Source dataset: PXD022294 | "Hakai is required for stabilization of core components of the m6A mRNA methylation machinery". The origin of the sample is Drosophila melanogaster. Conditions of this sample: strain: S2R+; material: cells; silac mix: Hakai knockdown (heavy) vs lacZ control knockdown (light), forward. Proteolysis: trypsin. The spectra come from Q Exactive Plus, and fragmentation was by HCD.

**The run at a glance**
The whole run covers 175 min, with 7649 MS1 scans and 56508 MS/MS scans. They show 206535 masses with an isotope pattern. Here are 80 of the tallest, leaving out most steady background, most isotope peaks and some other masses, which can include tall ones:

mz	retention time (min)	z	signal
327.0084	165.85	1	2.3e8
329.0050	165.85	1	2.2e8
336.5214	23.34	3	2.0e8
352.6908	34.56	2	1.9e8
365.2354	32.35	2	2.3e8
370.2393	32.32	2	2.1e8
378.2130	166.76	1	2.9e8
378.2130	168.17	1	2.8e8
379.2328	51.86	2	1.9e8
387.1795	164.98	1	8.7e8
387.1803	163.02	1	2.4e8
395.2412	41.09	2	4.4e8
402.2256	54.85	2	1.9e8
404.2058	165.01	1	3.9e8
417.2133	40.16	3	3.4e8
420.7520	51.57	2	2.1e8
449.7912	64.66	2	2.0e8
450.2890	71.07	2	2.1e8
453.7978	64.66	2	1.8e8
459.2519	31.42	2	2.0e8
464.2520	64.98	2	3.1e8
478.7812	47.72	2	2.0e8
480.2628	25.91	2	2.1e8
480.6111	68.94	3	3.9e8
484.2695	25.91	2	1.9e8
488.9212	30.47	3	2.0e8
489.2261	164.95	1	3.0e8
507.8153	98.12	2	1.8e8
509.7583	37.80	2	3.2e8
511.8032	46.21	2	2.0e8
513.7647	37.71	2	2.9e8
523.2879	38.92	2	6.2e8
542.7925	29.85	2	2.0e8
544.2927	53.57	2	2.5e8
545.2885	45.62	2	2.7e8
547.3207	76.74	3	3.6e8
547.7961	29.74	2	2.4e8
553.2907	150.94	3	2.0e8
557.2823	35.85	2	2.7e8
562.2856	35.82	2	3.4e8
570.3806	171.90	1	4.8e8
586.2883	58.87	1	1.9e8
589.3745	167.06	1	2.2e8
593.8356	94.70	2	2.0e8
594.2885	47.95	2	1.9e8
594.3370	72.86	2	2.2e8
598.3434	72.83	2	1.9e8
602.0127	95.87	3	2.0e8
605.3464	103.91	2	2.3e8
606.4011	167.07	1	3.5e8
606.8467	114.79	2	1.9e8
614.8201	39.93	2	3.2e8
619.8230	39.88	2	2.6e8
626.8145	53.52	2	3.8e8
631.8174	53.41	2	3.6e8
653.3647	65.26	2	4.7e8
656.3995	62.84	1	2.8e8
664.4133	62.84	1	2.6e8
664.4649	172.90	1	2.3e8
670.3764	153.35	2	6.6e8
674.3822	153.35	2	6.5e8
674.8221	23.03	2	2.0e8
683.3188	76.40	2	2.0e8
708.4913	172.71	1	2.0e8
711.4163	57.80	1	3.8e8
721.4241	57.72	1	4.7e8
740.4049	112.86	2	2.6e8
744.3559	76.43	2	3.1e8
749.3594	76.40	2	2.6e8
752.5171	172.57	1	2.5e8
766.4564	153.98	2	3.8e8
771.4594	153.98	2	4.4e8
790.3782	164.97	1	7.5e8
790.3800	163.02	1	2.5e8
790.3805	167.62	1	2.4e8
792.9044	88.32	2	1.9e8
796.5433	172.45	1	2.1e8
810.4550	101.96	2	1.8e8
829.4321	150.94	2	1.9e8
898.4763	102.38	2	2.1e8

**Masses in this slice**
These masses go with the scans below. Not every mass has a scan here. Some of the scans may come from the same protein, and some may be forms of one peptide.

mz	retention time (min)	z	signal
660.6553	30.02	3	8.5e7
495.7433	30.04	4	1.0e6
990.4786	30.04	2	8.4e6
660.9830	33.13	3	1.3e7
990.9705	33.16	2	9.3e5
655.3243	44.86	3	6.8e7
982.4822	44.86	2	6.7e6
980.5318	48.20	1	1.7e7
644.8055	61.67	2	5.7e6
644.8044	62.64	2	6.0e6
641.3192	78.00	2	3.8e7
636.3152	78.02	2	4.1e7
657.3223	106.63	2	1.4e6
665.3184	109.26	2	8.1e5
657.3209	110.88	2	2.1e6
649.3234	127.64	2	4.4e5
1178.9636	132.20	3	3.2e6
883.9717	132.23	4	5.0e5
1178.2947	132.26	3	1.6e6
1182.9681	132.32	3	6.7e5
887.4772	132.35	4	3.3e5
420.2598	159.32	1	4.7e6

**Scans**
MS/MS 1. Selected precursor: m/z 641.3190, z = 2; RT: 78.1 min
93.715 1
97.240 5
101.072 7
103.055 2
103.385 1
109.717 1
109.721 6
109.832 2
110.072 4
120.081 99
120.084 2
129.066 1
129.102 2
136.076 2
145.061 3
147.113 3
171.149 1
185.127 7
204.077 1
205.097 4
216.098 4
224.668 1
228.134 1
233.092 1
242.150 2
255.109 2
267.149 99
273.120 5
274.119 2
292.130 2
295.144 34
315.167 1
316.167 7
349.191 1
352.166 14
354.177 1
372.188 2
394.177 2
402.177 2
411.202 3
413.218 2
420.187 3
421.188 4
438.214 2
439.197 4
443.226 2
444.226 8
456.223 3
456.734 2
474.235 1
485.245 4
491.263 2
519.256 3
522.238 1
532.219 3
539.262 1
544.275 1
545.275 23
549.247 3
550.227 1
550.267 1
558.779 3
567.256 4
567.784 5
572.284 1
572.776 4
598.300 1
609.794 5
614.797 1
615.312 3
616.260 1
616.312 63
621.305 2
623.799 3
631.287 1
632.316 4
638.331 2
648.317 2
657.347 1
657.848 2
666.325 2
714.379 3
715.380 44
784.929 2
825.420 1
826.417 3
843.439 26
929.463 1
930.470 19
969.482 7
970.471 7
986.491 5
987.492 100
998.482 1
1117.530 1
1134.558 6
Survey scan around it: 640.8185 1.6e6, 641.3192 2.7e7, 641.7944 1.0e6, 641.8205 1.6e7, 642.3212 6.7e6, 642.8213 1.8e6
Proposed sequence: FFGSQVATQMR[+10.0083], very high, 99%
Ion assignments: y1 (185.127) | y2 (316.167) | y3 (444.226) | y4 (545.275) | y5 (616.312) | y6 (715.380) | y7 (843.439) | y8 (930.470) | y9 (987.492) | y10 (1134.558) | y10++ (567.784) | b2 (295.144) | b3 (352.166) | b4 (439.197) | b5 (567.256) | b6 (666.325) | y5-H2O (598.300) | y6-H2O++ (349.191) | y7-NH3 (826.417) | y7-H2O++ (413.218) | y8-H2O++ (456.734) | y9-H2O (969.482) | y9-NH3 (970.471) | y9-H2O++ (485.245) | y10-NH3 (1117.530) | y10-H2O++ (558.779) | b4-H2O (421.188) | b5-H2O (549.247) | b5-NH3 (550.227) | b6-H2O (648.317) | a2 (267.149) | a4 (411.202) | a5 (539.262) | a6 (638.331) | p-H2O++ (632.316) | internal GS (145.061) | internal FG (205.097) | internal SQ (216.098) | internal QV (228.134) | internal GSQ-H2O (255.109) | internal GSQ (273.120) | internal FGS-H2O (274.119) | internal FGS (292.130) | internal SQV (315.167) | internal GSQV (372.188) | internal FGSQ (420.187) | Q immonium (101.072) | F immonium (120.081)

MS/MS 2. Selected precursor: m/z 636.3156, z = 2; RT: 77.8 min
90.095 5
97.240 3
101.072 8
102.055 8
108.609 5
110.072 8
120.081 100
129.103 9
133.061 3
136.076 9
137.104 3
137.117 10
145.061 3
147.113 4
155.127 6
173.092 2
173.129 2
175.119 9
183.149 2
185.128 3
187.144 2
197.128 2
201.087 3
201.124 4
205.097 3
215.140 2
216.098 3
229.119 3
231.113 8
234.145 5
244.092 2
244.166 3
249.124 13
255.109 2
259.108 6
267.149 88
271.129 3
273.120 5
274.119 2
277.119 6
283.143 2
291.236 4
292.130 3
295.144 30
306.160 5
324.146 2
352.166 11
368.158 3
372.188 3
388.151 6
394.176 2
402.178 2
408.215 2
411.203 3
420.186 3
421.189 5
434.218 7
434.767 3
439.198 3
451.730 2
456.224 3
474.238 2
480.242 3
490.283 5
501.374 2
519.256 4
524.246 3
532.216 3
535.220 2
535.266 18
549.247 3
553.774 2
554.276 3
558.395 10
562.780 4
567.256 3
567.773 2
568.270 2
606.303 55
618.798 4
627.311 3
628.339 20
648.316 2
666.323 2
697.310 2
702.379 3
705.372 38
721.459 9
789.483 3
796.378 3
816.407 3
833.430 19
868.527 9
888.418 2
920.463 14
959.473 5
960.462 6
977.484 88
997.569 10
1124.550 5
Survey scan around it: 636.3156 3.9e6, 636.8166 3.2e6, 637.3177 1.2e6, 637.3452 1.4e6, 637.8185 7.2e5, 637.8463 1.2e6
Compared with scan 1, the neutral mass is about 10.01 Da lighter. Recurring here: that scan's b2, b3, b4, b5 and b6. Moved by the same mass: that scan's y1 to 175.119, y2 to 306.160, y3 to 434.218, y4 to 535.266, y5 to 606.303.
Proposed sequence: FFGSQVATQMR, very high, 99%
Ion assignments: y1 (175.119) | y2 (306.160) | y3 (434.218) | y4 (535.266) | y5 (606.303) | y6 (705.372) | y7 (833.430) | y8 (920.463) | y9 (977.484) | y10 (1124.550) | y10++ (562.780) | b2 (295.144) | b3 (352.166) | b4 (439.198) | b5 (567.256) | b6 (666.323) | y7-NH3 (816.407) | y7-H2O++ (408.215) | y8-H2O++ (451.730) | y9-H2O (959.473) | y9-NH3 (960.462) | y9-H2O++ (480.242) | y10-H2O++ (553.774) | b4-H2O (421.189) | b5-H2O (549.247) | b6-H2O (648.316) | a2 (267.149) | a4 (411.203) | p-H2O++ (627.311) | internal GS (145.061) | internal AT (173.092) | internal FG (205.097) | internal SQ (216.098) | internal GSQ-H2O (255.109) | internal GSQ (273.120) | internal FGS-H2O (274.119) | internal FGS (292.130) | internal GSQV (372.188) | internal FGSQ (420.186) | Q immonium (101.072) | F immonium (120.081) | y10-H2O++ iso1 (554.276)

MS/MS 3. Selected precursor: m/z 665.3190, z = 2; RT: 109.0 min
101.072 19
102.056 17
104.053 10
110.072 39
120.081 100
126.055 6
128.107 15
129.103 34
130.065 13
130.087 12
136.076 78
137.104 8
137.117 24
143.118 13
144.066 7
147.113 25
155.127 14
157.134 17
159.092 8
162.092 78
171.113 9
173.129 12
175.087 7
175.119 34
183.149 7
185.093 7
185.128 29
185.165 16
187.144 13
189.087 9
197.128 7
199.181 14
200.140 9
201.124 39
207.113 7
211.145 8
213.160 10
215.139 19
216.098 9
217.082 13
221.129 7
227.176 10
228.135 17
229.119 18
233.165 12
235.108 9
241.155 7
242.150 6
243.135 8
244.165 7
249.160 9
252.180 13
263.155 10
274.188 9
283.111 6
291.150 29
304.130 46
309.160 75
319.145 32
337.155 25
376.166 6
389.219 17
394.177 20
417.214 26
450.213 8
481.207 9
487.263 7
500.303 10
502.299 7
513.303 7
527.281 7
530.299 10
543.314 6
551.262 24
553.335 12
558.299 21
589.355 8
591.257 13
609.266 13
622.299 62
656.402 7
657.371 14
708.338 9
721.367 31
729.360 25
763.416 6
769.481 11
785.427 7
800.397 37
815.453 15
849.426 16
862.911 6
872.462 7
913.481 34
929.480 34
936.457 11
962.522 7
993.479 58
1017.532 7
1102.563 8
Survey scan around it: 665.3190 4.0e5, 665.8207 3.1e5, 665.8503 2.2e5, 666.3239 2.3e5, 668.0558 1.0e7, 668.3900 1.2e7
Proposed sequence: [+42.0106]-FFGSQVATQM[+15.9949]R, moderate, 75%
Ion assignments: y1 (175.119) | y3 (450.213) | y4 (551.262) | y5 (622.299) | y6 (721.367) | y7 (849.426) | y8 (936.457) | y9 (993.479) | b2 (337.155) | b3 (394.177) | b4 (481.207) | b5 (609.266) | b6 (708.338) | y4-CH4SO (487.263) | y5-CH4SO (558.299) | y6-CH4SO (657.371) | y7-CH4SO (785.427) | y8-CH4SO (872.462) | y9-CH4SO (929.480) | b2-H2O (319.145) | b3-H2O (376.166) | b5-H2O (591.257) | a1 (162.092) | a2 (309.160) | Q immonium (101.072) | M immonium (104.053) | F immonium (120.081)

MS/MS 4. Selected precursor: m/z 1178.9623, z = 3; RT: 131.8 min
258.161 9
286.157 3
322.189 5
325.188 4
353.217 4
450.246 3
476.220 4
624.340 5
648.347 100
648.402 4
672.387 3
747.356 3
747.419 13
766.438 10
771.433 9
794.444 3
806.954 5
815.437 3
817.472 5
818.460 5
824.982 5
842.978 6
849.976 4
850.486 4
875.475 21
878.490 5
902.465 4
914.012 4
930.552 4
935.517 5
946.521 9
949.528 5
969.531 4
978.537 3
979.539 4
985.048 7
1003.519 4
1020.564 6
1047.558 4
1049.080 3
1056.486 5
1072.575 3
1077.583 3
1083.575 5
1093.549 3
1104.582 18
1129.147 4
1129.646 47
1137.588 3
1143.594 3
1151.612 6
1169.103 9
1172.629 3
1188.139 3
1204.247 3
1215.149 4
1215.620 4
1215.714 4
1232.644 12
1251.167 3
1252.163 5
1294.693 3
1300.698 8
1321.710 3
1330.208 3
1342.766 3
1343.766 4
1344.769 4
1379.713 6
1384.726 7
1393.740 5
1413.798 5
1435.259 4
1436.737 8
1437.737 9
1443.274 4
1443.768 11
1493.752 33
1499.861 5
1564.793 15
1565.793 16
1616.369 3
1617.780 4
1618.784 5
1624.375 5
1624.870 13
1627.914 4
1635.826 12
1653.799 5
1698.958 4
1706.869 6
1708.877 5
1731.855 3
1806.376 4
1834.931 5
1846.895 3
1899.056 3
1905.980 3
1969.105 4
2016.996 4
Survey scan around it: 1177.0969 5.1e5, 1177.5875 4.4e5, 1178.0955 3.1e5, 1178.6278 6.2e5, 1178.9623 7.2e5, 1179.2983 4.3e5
Proposed sequence: WVPQVRPPAAIQGVQAGAAAAGGFQGTAGAVPTQFR via the M+2 peak, very high, 99%
Ion assignments: y2 (322.189) | y3 (450.246) | y5 (648.347) | y6 (747.419) | y7 (818.460) | y8 (875.475) | y9 (946.521) | y10 (1047.558) | y11 (1104.582) | y12 (1232.644) | y13 (1379.713) | y14 (1436.737) | y15 (1493.752) | y16 (1564.793) | y17 (1635.826) | y18 (1706.869) | y20 (1834.931) | y21 (1905.980) | y34++ (1624.375) | b2 (286.157) | b6 (766.438) | b11 (1215.714) | b12 (1343.766) | b12++ (672.387) | b14 (1499.861) | b15 (1627.914) | b16 (1698.958) | b16++ (849.976) | b17++ (878.490) | b18++ (914.012) | b19++ (949.528) | b20 (1969.105) | b20++ (985.048) | b21++ (1020.564) | b22++ (1049.080) | b23++ (1077.583) | b25++ (1215.149) | b30++ (1393.740) | b31++ (1443.274) | y12-NH3 (1215.620) | y17-NH3 (1618.784) | y22-NH3 (2016.996) | b30-H2O++ (1384.726) | a2 (258.161) | p-NH3+++ (1172.629) | internal VPQ (325.188) | internal PAAI (353.217) | b12 iso1 (1344.769) | y14 iso1 (1437.737) | b31++ iso1 (1443.768) | y16 iso1 (1565.793) | y34++ iso1 (1624.870)

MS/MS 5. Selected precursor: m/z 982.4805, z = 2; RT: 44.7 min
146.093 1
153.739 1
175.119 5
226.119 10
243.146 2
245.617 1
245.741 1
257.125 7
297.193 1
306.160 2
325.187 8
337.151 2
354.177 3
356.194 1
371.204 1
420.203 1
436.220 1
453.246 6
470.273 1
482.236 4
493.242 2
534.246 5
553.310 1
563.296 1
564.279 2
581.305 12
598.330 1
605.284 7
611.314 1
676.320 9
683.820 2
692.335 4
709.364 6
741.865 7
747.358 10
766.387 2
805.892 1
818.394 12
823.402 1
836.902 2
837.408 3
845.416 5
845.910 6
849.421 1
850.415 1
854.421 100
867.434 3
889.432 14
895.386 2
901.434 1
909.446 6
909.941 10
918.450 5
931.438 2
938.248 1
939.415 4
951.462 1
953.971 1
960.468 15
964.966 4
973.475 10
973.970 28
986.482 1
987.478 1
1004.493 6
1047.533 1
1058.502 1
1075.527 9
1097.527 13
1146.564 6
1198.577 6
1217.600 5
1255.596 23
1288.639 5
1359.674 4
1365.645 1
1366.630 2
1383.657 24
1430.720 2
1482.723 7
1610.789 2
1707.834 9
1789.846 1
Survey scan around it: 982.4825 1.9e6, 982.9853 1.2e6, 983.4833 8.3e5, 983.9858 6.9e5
Proposed sequence: GAQPQVQGTHAAAAAANNMR, very high, 99%
Ion assignments: y1 (175.119) | y2 (306.160) | y3 (420.203) | y4 (534.246) | y5 (605.284) | y6 (676.320) | y7 (747.358) | y8 (818.394) | y9 (889.432) | y10 (960.468) | y11 (1097.527) | y12 (1198.577) | y13 (1255.596) | y14 (1383.657) | y14++ (692.335) | y15 (1482.723) | y15++ (741.865) | y16 (1610.789) | y16++ (805.892) | y17 (1707.834) | y17++ (854.421) | y18++ (918.450) | y19++ (953.971) | b3 (257.125) | b4 (354.177) | b5 (482.236) | b6 (581.305) | b7 (709.364) | b8 (766.387) | b9 (867.434) | b10 (1004.493) | b11 (1075.527) | b12 (1146.564) | b13 (1217.600) | b14 (1288.639) | b15 (1359.674) | b16 (1430.720) | b19 (1789.846) | y14-H2O (1365.645) | y14-NH3 (1366.630) | y14-NH3++ (683.820) | y17-H2O++ (845.416) | y17-NH3++ (845.910) | y18-H2O++ (909.446) | y18-NH3++ (909.941) | b4-NH3 (337.151) | b6-H2O (563.296) | b6-NH3 (564.279) | b9-H2O (849.421) | b10-H2O (986.482) | b11-NH3 (1058.502) | a6 (553.310) | a11 (1047.533) | p-H2O++ (973.475) | p-NH3++ (973.970) | internal QP (226.119) | internal PQV (325.187) | internal QVQ (356.194) | internal QPQV (453.246) | internal PQVQGT (611.314) | b10-H2O iso1 (987.478)

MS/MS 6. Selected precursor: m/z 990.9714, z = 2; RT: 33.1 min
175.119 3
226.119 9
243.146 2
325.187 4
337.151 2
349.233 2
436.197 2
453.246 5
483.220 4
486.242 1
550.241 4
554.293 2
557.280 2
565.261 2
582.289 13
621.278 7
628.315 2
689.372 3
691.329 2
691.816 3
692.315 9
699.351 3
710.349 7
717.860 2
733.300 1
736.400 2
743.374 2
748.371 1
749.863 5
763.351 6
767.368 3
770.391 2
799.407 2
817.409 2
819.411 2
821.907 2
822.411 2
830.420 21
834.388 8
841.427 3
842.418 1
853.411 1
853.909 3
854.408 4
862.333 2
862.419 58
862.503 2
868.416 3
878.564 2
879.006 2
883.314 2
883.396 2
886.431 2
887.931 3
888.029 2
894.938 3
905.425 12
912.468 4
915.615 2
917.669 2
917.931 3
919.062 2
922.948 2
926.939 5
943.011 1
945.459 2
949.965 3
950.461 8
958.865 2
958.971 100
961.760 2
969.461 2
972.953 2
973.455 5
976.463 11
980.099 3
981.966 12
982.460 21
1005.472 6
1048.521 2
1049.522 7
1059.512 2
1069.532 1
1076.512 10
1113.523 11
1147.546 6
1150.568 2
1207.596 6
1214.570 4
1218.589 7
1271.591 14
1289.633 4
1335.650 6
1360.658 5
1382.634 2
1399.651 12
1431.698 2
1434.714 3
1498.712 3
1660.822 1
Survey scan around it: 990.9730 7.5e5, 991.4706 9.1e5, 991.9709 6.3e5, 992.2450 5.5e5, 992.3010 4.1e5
Proposed sequence: GAQ[+0.9840]PQVQGTHAAAAAANNM[+15.9949]R, very high, 99%
Ion assignments: y1 (175.119) | y3 (436.197) | y4 (550.241) | y5 (621.278) | y6 (692.315) | y7 (763.351) | y8 (834.388) | y9 (905.425) | y10 (976.463) | y11 (1113.523) | y12 (1214.570) | y13 (1271.591) | y14 (1399.651) | y15 (1498.712) | y15++ (749.863) | y17++ (862.419) | y18++ (926.939) | b5 (483.220) | b6 (582.289) | b7 (710.349) | b8 (767.368) | b9 (868.416) | b10 (1005.472) | b11 (1076.512) | b12 (1147.546) | b13 (1218.589) | b14 (1289.633) | b15 (1360.658) | b16 (1431.698) | y4-CH4SO (486.242) | y5-CH4SO (557.280) | y6-CH4SO (628.315) | y7-CH4SO (699.351) | y8-CH4SO (770.391) | y9-CH4SO (841.427) | y10-CH4SO (912.468) | y11-CH4SO (1049.522) | y12-CH4SO (1150.568) | y13-CH4SO (1207.596) | y14-CH4SO (1335.650) | y14-NH3 (1382.634) | y14-H2O++ (691.329) | y14-NH3++ (691.816) | y15-CH4SO (1434.714) | y15-CH4SO++ (717.860) | y17-CH4SO++ (830.420) | y17-H2O++ (853.411) | y17-NH3++ (853.909) | y18-CH4SO++ (894.938) | y18-H2O++ (917.931) | b4-H2O (337.151) | b6-NH3 (565.261) | a6 (554.293) | a11 (1048.521) | p-CH4SO++ (958.971) | p-H2O++ (981.966) | p-NH3++ (982.460) | internal PQ (226.119) | internal PQV (325.187) | internal PQVQ (453.246) | y17-NH3++ iso1 (854.408)

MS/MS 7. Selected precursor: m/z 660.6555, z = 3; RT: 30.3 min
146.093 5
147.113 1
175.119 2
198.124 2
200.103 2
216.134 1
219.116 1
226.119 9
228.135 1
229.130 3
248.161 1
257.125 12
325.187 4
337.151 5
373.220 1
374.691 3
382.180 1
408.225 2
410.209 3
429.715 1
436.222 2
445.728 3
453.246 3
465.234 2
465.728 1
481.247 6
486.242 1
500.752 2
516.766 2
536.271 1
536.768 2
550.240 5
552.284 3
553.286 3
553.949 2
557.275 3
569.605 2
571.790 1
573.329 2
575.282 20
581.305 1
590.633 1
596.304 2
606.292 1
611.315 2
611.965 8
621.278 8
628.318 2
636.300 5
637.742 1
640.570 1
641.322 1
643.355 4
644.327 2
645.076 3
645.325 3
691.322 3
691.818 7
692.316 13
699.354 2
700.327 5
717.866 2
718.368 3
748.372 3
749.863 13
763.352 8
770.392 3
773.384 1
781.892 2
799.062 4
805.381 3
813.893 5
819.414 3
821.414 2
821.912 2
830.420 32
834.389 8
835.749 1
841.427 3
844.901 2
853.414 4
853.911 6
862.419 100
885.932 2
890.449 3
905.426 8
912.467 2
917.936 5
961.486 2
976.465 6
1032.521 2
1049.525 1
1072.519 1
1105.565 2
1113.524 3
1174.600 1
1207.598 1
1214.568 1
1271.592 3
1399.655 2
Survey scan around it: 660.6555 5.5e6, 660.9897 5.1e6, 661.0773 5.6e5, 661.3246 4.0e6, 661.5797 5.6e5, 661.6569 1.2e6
Relative to scan 6, this peptide measures about 0.98 Da lighter. Recurring here: that scan's y9, y10, y11, y12, y13, y14, y15++ and y17++. Shifted by that mass: scan 6's b6 to 581.305.
Proposed sequence: GAQPQVQGTHAAAAAANNM[+15.9949]R, very high, 99%
Ion assignments: y1 (175.119) | y4 (550.240) | y5 (621.278) | y6 (692.316) | y7 (763.352) | y7++ (382.180) | y8 (834.389) | y9 (905.426) | y10 (976.465) | y11 (1113.524) | y12 (1214.568) | y13 (1271.592) | y13++ (636.300) | y14 (1399.655) | y14++ (700.327) | y15++ (749.863) | y16++ (813.893) | y17++ (862.419) | y17+++ (575.282) | b3 (257.125) | b6 (581.305) | y4-CH4SO (486.242) | y6-CH4SO (628.318) | y7-CH4SO (699.354) | y8-CH4SO (770.392) | y9-CH4SO (841.427) | y10-CH4SO (912.467) | y11-CH4SO (1049.525) | y13-CH4SO (1207.598) | y14-H2O++ (691.322) | y14-NH3++ (691.818) | y15-CH4SO++ (717.866) | y16-CH4SO++ (781.892) | y16-NH3++ (805.381) | y17-CH4SO++ (830.420) | y17-H2O++ (853.414) | y17-NH3++ (853.911) | y18-NH3++ (917.936) | b4-NH3 (337.151) | b8-H2O (748.372) | a3 (229.130) | internal QP-CO (198.124) | internal AQ (200.103) | internal QP (226.119) | internal QV (228.135) | internal PQV (325.187) | internal QPQV (453.246) | internal PQVQGT (611.315) | y15-CH4SO++ iso1 (718.368)

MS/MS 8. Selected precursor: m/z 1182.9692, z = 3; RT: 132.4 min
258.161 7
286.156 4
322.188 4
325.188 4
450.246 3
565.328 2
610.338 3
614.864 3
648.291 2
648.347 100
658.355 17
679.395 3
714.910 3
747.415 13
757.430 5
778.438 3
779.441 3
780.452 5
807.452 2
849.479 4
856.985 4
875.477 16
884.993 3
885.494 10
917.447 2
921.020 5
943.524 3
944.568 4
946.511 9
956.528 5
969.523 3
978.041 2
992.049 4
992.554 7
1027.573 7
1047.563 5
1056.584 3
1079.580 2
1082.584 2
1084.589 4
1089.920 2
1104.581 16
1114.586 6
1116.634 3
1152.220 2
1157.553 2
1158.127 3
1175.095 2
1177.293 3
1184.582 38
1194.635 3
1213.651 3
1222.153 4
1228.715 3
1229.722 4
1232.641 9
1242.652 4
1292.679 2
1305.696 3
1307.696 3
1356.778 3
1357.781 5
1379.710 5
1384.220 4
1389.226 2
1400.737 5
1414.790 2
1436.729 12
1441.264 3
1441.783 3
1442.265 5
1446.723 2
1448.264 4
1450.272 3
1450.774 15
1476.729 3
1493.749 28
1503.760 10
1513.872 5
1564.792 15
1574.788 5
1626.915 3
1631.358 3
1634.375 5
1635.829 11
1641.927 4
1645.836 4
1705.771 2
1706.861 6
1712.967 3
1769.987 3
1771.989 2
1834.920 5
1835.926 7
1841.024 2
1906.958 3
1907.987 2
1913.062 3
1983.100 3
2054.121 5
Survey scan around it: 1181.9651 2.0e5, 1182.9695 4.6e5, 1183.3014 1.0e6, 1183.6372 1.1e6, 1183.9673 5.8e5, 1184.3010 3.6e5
Proposed sequence: WVPQVR[+14.0157]PPAAIQGVQAGAAAAGGFQGTAGAVPTQFR, high, 90%
Ion assignments: y2 (322.188) | y3 (450.246) | y5 (648.347) | y6 (747.415) | y8 (875.477) | y9 (946.511) | y10 (1047.563) | y11 (1104.581) | y12 (1232.641) | y13 (1379.710) | y14 (1436.729) | y15 (1493.749) | y16 (1564.792) | y17 (1635.829) | y18 (1706.861) | y20 (1834.920) | y30++ (1384.220) | y34++ (1631.358) | b2 (286.156) | b5 (610.338) | b6 (780.452) | b10 (1116.634) | b11 (1229.722) | b12 (1357.781) | b12++ (679.395) | b13 (1414.790) | b14 (1513.872) | b14++ (757.430) | b15 (1641.927) | b16 (1712.967) | b16++ (856.985) | b17 (1769.987) | b17++ (885.494) | b18 (1841.024) | b18++ (921.020) | b19++ (956.528) | b20 (1983.100) | b20++ (992.049) | b21 (2054.121) | b21++ (1027.573) | b23++ (1084.589) | b24++ (1158.127) | b25++ (1222.153) | b30++ (1400.737) | b31++ (1450.272) | y15-NH3 (1476.729) | y27-H2O++ (1242.652) | b25-NH3++ (1213.651) | b27-NH3++ (1292.679) | b31-H2O++ (1441.264) | a2 (258.161) | p-NH3+++ (1177.293) | internal VPQ (325.188) | b20++ iso1 (992.554) | y20 iso1 (1835.926)

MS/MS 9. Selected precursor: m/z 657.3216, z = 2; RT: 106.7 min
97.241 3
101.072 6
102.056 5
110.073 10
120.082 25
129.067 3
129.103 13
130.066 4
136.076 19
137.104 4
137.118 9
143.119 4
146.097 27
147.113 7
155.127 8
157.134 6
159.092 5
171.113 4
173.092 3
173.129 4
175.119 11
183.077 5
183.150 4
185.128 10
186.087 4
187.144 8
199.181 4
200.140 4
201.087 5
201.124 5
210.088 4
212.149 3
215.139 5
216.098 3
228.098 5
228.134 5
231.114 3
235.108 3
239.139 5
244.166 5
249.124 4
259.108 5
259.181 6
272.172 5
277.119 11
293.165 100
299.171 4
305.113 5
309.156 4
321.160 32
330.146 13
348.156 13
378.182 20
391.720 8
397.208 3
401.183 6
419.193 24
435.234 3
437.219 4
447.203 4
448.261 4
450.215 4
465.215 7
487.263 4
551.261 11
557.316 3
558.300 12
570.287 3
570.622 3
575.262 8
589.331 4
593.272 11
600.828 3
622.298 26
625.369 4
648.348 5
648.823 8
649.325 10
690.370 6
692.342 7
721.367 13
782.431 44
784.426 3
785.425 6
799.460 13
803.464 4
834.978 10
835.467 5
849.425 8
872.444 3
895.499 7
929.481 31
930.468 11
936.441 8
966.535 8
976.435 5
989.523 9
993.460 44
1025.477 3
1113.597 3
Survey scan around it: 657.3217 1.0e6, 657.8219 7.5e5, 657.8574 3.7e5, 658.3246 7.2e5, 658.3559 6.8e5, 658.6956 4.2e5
Proposed sequence: [+26.0157]-FFGSQVATQM[+15.9949]R, high, 90%
Ion assignments: y1 (175.119) | y3 (450.215) | y4 (551.261) | y5 (622.298) | y6 (721.367) | y7 (849.425) | b2 (321.160) | b3 (378.182) | b4 (465.215) | b5 (593.272) | b6 (692.342) | y4-CH4SO (487.263) | y5-CH4SO (558.300) | y7-CH4SO (785.425) | y9-CH4SO (929.481) | b4-H2O (447.203) | b5-H2O (575.262) | a1 (146.097) | a2 (293.165) | a4 (437.219) | internal VA-CO (143.119) | internal VA (171.113) | internal AT (173.092) | internal QV-CO (200.140) | internal SQ (216.098) | internal QV (228.134) | internal QVA (299.171) | Q immonium (101.072) | F immonium (120.082)

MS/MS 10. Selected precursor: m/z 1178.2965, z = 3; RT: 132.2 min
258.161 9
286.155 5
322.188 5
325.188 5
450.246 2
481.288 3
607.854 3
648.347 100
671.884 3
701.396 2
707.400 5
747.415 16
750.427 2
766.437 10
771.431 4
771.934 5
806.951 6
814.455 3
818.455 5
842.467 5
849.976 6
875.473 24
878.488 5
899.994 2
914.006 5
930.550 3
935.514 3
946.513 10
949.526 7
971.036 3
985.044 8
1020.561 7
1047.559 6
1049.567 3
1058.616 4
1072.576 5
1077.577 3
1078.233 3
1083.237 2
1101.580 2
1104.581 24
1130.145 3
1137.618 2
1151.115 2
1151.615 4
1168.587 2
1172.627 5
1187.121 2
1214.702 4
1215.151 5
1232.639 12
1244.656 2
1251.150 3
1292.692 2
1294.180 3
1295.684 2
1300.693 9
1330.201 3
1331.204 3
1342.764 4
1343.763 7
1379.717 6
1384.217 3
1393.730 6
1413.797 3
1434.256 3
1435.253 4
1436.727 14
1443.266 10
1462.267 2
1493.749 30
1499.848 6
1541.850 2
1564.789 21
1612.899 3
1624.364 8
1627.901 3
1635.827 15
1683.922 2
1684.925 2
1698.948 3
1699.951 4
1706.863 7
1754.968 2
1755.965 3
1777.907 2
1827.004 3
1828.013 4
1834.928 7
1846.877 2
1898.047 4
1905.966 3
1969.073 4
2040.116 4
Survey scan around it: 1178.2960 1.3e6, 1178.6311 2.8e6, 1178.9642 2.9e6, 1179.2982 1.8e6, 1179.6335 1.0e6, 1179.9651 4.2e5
Compared with scan 8, this peptide measures about 14.02 Da lighter. Shared peaks include that scan's y13, y14, y15, y16, y17, y18, y20 and y30++. Moved by the same mass, divided by the ion's charge: that scan's b6 to 766.437, b12 to 1343.763, b14 to 1499.848, b14++ to 750.427, b15 to 1627.901.
Proposed sequence: WVPQVRPPAAIQGVQAGAAAAGGFQGTAGAVPTQFR, very high, 99%
Ion assignments: y2 (322.188) | y3 (450.246) | y5 (648.347) | y6 (747.415) | y7 (818.455) | y8 (875.473) | y9 (946.513) | y10 (1047.559) | y11 (1104.581) | y12 (1232.639) | y13 (1379.717) | y14 (1436.727) | y15 (1493.749) | y16 (1564.789) | y17 (1635.827) | y18 (1706.863) | y19 (1777.907) | y20 (1834.928) | y21 (1905.966) | y30++ (1384.217) | y31++ (1462.267) | y34++ (1624.364) | y34+++ (1083.237) | b2 (286.155) | b6 (766.437) | b12 (1343.763) | b14 (1499.848) | b14++ (750.427) | b15 (1627.901) | b15++ (814.455) | b16 (1698.948) | b16++ (849.976) | b17 (1755.965) | b17++ (878.488) | b18 (1827.004) | b18++ (914.006) | b19 (1898.047) | b19++ (949.526) | b20 (1969.073) | b20++ (985.044) | b21 (2040.116) | b21++ (1020.561) | b23++ (1077.577) | b24++ (1151.115) | b25++ (1215.151) | b27++ (1294.180) | b30++ (1393.730) | b31++ (1443.266) | b31-H2O++ (1434.256) | a2 (258.161) | p-NH3+++ (1172.627) | internal VPQ (325.188) | internal PQVR (481.288) | b24++ iso1 (1151.615) | b16 iso1 (1699.951) | b18 iso1 (1828.013)

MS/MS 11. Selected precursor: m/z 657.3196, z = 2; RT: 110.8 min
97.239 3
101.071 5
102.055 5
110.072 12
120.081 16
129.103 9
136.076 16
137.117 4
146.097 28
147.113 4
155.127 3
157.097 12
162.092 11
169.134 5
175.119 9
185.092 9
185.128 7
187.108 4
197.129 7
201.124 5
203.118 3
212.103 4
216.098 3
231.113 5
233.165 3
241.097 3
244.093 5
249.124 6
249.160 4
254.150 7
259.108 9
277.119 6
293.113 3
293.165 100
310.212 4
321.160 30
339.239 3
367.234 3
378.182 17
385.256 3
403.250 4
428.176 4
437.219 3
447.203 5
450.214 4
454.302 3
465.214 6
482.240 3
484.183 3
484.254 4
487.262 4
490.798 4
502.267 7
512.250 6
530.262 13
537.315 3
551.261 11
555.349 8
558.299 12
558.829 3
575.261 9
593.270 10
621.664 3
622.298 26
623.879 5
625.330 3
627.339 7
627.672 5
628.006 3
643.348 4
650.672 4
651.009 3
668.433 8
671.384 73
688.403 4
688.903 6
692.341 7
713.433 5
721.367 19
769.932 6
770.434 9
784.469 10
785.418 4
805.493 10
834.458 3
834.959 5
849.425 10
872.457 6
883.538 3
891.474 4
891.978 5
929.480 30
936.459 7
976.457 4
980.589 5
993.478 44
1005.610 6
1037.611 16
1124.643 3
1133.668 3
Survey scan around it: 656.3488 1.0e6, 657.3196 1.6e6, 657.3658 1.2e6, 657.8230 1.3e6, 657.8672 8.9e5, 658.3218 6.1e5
The same precursor as scan 9, but 4 min later. Shared peaks include scan 9's b5, b6, y1, y3, y4, y5, y6 and y7.
Proposed sequence: [+26.0157]-FFGSQVATQM[+15.9949]R, high, 85%
Ion assignments: y1 (175.119) | y3 (450.214) | y4 (551.261) | y5 (622.298) | y6 (721.367) | y7 (849.425) | y8 (936.459) | y9 (993.478) | b2 (321.160) | b3 (378.182) | b4 (465.214) | b5 (593.270) | b6 (692.341) | y4-CH4SO (487.262) | y5-CH4SO (558.299) | y8-CH4SO (872.457) | y9-CH4SO (929.480) | y9-NH3 (976.457) | b4-H2O (447.203) | b5-H2O (575.261) | a1 (146.097) | a2 (293.165) | a4 (437.219) | internal SQ (216.098) | Q immonium (101.071) | F immonium (120.081)

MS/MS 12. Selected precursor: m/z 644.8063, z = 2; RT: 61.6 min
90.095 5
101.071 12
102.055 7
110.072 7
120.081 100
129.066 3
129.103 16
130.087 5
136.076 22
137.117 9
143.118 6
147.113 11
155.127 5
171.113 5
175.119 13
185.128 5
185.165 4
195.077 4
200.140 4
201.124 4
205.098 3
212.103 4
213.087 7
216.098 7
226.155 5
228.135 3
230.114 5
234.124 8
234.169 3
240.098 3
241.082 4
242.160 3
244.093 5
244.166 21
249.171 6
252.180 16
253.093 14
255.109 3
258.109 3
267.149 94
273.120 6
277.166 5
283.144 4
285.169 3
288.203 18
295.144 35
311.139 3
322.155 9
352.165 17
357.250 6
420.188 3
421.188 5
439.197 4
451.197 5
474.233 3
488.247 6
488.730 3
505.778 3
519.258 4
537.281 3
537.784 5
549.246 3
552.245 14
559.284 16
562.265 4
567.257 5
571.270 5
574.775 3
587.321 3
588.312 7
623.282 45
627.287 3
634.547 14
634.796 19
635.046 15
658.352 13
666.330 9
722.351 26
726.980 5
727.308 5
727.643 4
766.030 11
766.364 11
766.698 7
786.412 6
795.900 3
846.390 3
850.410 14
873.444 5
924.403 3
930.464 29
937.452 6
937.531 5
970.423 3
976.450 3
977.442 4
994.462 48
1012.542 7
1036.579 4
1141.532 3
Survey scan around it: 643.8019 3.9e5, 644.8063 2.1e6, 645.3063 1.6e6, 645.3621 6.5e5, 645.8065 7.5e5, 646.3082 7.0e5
Relative to scan 2, this peptide measures about 16.98 Da heavier. The peaks in common include scan 2's b2, b3, b4, b5, b6 and y1. Shifted by that mass: that scan's y3 to 451.197, y4 to 552.245, y5 to 623.282, y6 to 722.351, y7 to 850.410.
Proposed sequence: FFGSQVATQ[+0.9840]M[+15.9949]R, very high, 99%
Ion assignments: y1 (175.119) | y2 (322.155) | y3 (451.197) | y4 (552.245) | y5 (623.282) | y6 (722.351) | y7 (850.410) | y9 (994.462) | y10 (1141.532) | y10++ (571.270) | b2 (295.144) | b3 (352.165) | b4 (439.197) | b5 (567.257) | b6 (666.330) | y4-CH4SO (488.247) | y5-CH4SO (559.284) | y6-CH4SO (658.352) | y7-CH4SO (786.412) | y8-CH4SO (873.444) | y9-CH4SO (930.464) | y9-H2O (976.450) | y9-NH3 (977.442) | y9-H2O++ (488.730) | y10-H2O++ (562.265) | b4-H2O (421.188) | b5-H2O (549.246) | a2 (267.149) | internal VA-CO (143.118) | internal VA (171.113) | internal QV-CO (200.140) | internal FG (205.098) | internal SQ (216.098) | internal QV (228.135) | internal GSQ-H2O (255.109) | internal GSQ (273.120) | internal FGSQ (420.188) | Q immonium (101.071) | F immonium (120.081)

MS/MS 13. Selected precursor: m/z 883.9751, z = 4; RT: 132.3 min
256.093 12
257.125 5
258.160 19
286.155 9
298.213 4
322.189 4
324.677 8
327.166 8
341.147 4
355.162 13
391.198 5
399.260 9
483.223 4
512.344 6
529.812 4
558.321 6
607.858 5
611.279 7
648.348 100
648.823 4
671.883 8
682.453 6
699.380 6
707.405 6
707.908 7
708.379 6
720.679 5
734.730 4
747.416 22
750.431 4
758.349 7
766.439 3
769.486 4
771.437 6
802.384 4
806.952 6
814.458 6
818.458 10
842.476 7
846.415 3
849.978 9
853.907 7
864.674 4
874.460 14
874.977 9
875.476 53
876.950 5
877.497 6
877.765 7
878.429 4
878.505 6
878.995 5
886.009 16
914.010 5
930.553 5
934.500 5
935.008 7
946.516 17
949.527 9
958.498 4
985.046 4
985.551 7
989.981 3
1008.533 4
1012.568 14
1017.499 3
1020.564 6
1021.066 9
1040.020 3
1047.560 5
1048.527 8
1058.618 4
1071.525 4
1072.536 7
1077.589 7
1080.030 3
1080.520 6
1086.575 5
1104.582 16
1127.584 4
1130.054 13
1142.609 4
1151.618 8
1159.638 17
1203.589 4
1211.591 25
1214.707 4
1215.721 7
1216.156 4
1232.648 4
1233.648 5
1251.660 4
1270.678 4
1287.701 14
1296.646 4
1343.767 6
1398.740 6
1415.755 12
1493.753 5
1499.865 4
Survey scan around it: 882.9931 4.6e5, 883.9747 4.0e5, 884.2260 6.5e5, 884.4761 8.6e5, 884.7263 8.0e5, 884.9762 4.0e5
Same neutral mass as scan 10, at another charge and at about the same time. The peaks in common include that scan's y6, y7, y8, y9, y10, y11, y12 and y15.
Proposed sequence: WVPQVRPPAAIQGVQAGAAAAGGFQGTAGAVPTQFR, very high, 99%
Ion assignments: y2 (322.189) | y5 (648.348) | y5++ (324.677) | y6 (747.416) | y7 (818.458) | y8 (875.476) | y9 (946.516) | y10 (1047.560) | y11 (1104.582) | y12 (1232.648) | y15 (1493.753) | y27++ (1251.660) | b2 (286.155) | b6 (766.439) | b12 (1343.767) | b14 (1499.865) | b14++ (750.431) | b15++ (814.458) | b16++ (849.978) | b18++ (914.010) | b19++ (949.527) | b20++ (985.046) | b21++ (1020.564) | b23++ (1077.589) | y11-H2O (1086.575) | b24-NH3++ (1142.609) | a2 (258.160) | internal QAG (257.125) | internal PTQ (327.166) | b20++ iso1 (985.551) | b21++ iso1 (1021.066) | y12 iso1 (1233.648)

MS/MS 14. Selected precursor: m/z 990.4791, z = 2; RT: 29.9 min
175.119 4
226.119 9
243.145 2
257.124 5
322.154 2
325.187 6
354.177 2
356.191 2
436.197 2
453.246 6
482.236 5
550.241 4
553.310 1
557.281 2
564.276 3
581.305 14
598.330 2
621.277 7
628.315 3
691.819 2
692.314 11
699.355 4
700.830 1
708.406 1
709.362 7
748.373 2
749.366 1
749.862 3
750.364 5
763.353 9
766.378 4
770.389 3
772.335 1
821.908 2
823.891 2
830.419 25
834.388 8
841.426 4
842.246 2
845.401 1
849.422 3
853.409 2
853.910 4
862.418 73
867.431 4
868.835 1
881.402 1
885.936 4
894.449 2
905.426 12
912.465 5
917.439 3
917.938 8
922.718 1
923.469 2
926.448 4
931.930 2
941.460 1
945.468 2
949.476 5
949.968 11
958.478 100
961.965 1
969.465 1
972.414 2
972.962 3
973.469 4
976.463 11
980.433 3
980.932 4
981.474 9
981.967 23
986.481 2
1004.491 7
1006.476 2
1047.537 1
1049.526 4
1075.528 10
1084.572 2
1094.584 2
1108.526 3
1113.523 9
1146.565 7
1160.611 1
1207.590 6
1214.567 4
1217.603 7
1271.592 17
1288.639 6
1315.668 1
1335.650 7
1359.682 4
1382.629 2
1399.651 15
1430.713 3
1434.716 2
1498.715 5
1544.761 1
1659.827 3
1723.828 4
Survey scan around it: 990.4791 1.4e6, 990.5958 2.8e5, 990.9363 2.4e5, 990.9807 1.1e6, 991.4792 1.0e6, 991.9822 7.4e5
Same neutral mass as scan 7, at another charge and at about the same time. The peaks in common include that scan's y9, y10, y11, y12, y13, y14, y15++ and y17++.
Proposed sequence: GAQPQVQGTHAAAAAANNM[+15.9949]R, very high, 99%
Ion assignments: y1 (175.119) | y2 (322.154) | y3 (436.197) | y4 (550.241) | y5 (621.277) | y6 (692.314) | y7 (763.353) | y8 (834.388) | y9 (905.426) | y10 (976.463) | y11 (1113.523) | y12 (1214.567) | y13 (1271.592) | y14 (1399.651) | y15 (1498.715) | y15++ (749.862) | y17 (1723.828) | y17++ (862.418) | y18++ (926.448) | y19++ (961.965) | b3 (257.124) | b4 (354.177) | b5 (482.236) | b6 (581.305) | b7 (709.362) | b8 (766.378) | b9 (867.431) | b10 (1004.491) | b11 (1075.528) | b12 (1146.565) | b13 (1217.603) | b14 (1288.639) | b15 (1359.682) | b16 (1430.713) | b17 (1544.761) | y5-CH4SO (557.281) | y6-CH4SO (628.315) | y7-CH4SO (699.355) | y8-CH4SO (770.389) | y9-CH4SO (841.426) | y10-CH4SO (912.465) | y11-CH4SO (1049.526) | y13-CH4SO (1207.590) | y14-CH4SO (1335.650) | y14-NH3 (1382.629) | y14-NH3++ (691.819) | y15-CH4SO (1434.716) | y17-CH4SO (1659.827) | y17-CH4SO++ (830.419) | y17-H2O++ (853.409) | y17-NH3++ (853.910) | y18-CH4SO++ (894.449) | y18-H2O++ (917.439) | y18-NH3++ (917.938) | b6-NH3 (564.276) | b8-H2O (748.373) | b9-H2O (849.422) | b10-H2O (986.481) | a6 (553.310) | a11 (1047.537) | p-CH4SO++ (958.478) | p-H2O++ (981.474) | p-NH3++ (981.967) | internal QP (226.119) | internal PQV (325.187) | internal QVQ (356.191) | internal QPQV (453.246) | y15++ iso1 (750.364)

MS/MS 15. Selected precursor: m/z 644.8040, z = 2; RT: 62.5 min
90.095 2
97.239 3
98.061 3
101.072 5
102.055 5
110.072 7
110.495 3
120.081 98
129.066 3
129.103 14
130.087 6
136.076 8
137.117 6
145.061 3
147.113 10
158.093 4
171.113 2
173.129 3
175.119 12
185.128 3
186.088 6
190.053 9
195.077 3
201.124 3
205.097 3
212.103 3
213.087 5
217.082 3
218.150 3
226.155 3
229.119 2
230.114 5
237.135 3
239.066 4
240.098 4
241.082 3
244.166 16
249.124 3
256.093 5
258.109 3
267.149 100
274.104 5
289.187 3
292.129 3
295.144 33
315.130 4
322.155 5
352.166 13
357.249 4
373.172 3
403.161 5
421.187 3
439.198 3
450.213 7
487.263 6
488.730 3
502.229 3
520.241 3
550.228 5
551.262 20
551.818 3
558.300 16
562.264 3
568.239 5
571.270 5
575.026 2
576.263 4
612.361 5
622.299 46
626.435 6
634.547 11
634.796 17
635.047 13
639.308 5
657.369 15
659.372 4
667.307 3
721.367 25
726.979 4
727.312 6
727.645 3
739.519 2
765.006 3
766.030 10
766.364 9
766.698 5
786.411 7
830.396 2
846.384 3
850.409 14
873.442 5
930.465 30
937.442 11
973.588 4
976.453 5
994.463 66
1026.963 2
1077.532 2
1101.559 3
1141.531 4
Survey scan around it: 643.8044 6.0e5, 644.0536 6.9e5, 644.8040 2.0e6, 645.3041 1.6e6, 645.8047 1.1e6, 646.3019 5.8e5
Same precursor as scan 12. A modification may sit on another residue here, which would move the fragments between the two sites. Recurring here: that scan's b3, b4, y1, y2, y7, y9, y10 and y10++.
Proposed sequence: FFGSQ[+0.9840]VATQM[+15.9949]R, very high, 99%
Ion assignments: y1 (175.119) | y2 (322.155) | y3 (450.213) | y4 (551.262) | y5 (622.299) | y6 (721.367) | y7 (850.409) | y8 (937.442) | y9 (994.463) | y10 (1141.531) | y10++ (571.270) | b2 (295.144) | b3 (352.166) | b4 (439.198) | b5 (568.239) | b6 (667.307) | y1-NH3 (158.093) | y4-CH4SO (487.263) | y5-CH4SO (558.300) | y6-CH4SO (657.369) | y7-CH4SO (786.411) | y8-CH4SO (873.442) | y9-CH4SO (930.465) | y9-H2O (976.453) | y9-H2O++ (488.730) | y10-CH4SO (1077.532) | y10-H2O++ (562.264) | b4-H2O (421.187) | b5-H2O (550.228) | a2 (267.149) | internal GS (145.061) | internal VA (171.113) | internal Q[+0.9840]V-CO (201.124) | internal FG (205.097) | internal TQ-H2O (212.103) | internal SQ[+0.9840] (217.082) | internal Q[+0.9840]V (229.119) | internal TQ (230.114) | internal GSQ[+0.9840]-H2O (256.093) | internal GSQ[+0.9840] (274.104) | internal FGS (292.129) | internal GSQ[+0.9840]V (373.172) | Q immonium (101.072) | F immonium (120.081)

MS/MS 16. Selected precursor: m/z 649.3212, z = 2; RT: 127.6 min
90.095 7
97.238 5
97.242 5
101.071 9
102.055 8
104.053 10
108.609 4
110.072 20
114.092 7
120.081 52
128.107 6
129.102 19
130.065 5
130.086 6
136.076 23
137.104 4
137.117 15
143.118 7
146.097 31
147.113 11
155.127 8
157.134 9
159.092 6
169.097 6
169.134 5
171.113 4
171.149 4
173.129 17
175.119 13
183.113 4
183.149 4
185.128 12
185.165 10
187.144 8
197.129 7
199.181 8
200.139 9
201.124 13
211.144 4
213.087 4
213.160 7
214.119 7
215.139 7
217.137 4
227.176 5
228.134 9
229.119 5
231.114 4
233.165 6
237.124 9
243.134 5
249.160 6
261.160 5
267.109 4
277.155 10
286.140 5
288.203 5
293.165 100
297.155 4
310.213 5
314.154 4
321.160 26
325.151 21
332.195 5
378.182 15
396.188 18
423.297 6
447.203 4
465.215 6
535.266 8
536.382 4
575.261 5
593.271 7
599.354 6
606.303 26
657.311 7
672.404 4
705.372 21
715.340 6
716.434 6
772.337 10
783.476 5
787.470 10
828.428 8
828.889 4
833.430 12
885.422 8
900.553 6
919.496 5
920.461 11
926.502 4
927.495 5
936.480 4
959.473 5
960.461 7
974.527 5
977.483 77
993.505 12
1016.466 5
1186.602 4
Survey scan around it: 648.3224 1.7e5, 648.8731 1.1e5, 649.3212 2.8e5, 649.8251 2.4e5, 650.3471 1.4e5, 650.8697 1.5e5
Relative to scan 11, the neutral mass is about 16.00 Da lighter. Recurring here: that scan's b2, b3, b4, b5 and y1. Moved by the same mass: scan 11's y4 to 535.266, y5 to 606.303, y6 to 705.372, y7 to 833.430, y8 to 920.461.
Proposed sequence: [+26.0157]-FFGSQVATQMR, moderate, 80%
Ion assignments: y1 (175.119) | y4 (535.266) | y5 (606.303) | y6 (705.372) | y7 (833.430) | y8 (920.461) | y9 (977.483) | b2 (321.160) | b3 (378.182) | b4 (465.215) | b5 (593.271) | y9-H2O (959.473) | y9-NH3 (960.461) | b4-H2O (447.203) | b5-H2O (575.261) | a1 (146.097) | a2 (293.165) | internal VA-CO (143.118) | internal VA (171.113) | internal QV-CO (200.139) | internal QV (228.134) | Q immonium (101.071) | M immonium (104.053) | F immonium (120.081)

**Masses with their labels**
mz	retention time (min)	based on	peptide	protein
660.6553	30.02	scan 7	GAQPQVQGTHAAAAAANNM[+15.9949]R	pAbp
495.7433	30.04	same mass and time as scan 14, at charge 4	GAQPQVQGTHAAAAAANNM[+15.9949]R	pAbp
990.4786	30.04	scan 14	GAQPQVQGTHAAAAAANNM[+15.9949]R	pAbp
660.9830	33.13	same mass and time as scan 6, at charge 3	GAQ[+0.9840]PQVQGTHAAAAAANNM[+15.9949]R	pAbp
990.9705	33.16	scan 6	GAQ[+0.9840]PQVQGTHAAAAAANNM[+15.9949]R	pAbp
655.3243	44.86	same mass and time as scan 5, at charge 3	GAQPQVQGTHAAAAAANNMR	pAbp
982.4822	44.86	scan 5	GAQPQVQGTHAAAAAANNMR	pAbp
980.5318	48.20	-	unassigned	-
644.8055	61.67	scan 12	FFGSQVATQ[+0.9840]M[+15.9949]R	pAbp
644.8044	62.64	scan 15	FFGSQ[+0.9840]VATQM[+15.9949]R	pAbp
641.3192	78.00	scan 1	FFGSQVATQMR[+10.0083]	pAbp
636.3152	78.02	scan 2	FFGSQVATQMR	pAbp
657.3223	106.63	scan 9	[+26.0157]-FFGSQVATQM[+15.9949]R	pAbp
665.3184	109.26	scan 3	[+42.0106]-FFGSQVATQM[+15.9949]R (uncertain)	pAbp, if the peptide is right
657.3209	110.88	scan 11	[+26.0157]-FFGSQVATQM[+15.9949]R	pAbp
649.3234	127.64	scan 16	[+26.0157]-FFGSQVATQMR (uncertain)	pAbp, if the peptide is right
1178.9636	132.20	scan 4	WVPQVRPPAAIQGVQAGAAAAGGFQGTAGAVPTQFR via the M+2 peak	pAbp
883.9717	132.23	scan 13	WVPQVRPPAAIQGVQAGAAAAGGFQGTAGAVPTQFR	pAbp
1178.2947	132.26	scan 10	WVPQVRPPAAIQGVQAGAAAAGGFQGTAGAVPTQFR	pAbp
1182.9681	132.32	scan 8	WVPQVR[+14.0157]PPAAIQGVQAGAAAAGGFQGTAGAVPTQFR	pAbp
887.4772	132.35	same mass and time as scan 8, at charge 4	WVPQVR[+14.0157]PPAAIQGVQAGAAAAGGFQGTAGAVPTQFR	pAbp
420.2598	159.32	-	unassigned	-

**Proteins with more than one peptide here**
- Scans 1, 2, 4, 5, 6, 7, 8, 9, 10, 11, 12, 13, 14 and 15: 3 peptides of Polyadenylate-binding protein (pAbp, P21187). These scans cover residues 411-421, 426-461 and 469-488 of its 634 residues. Scans 3 and 16 may belong here too.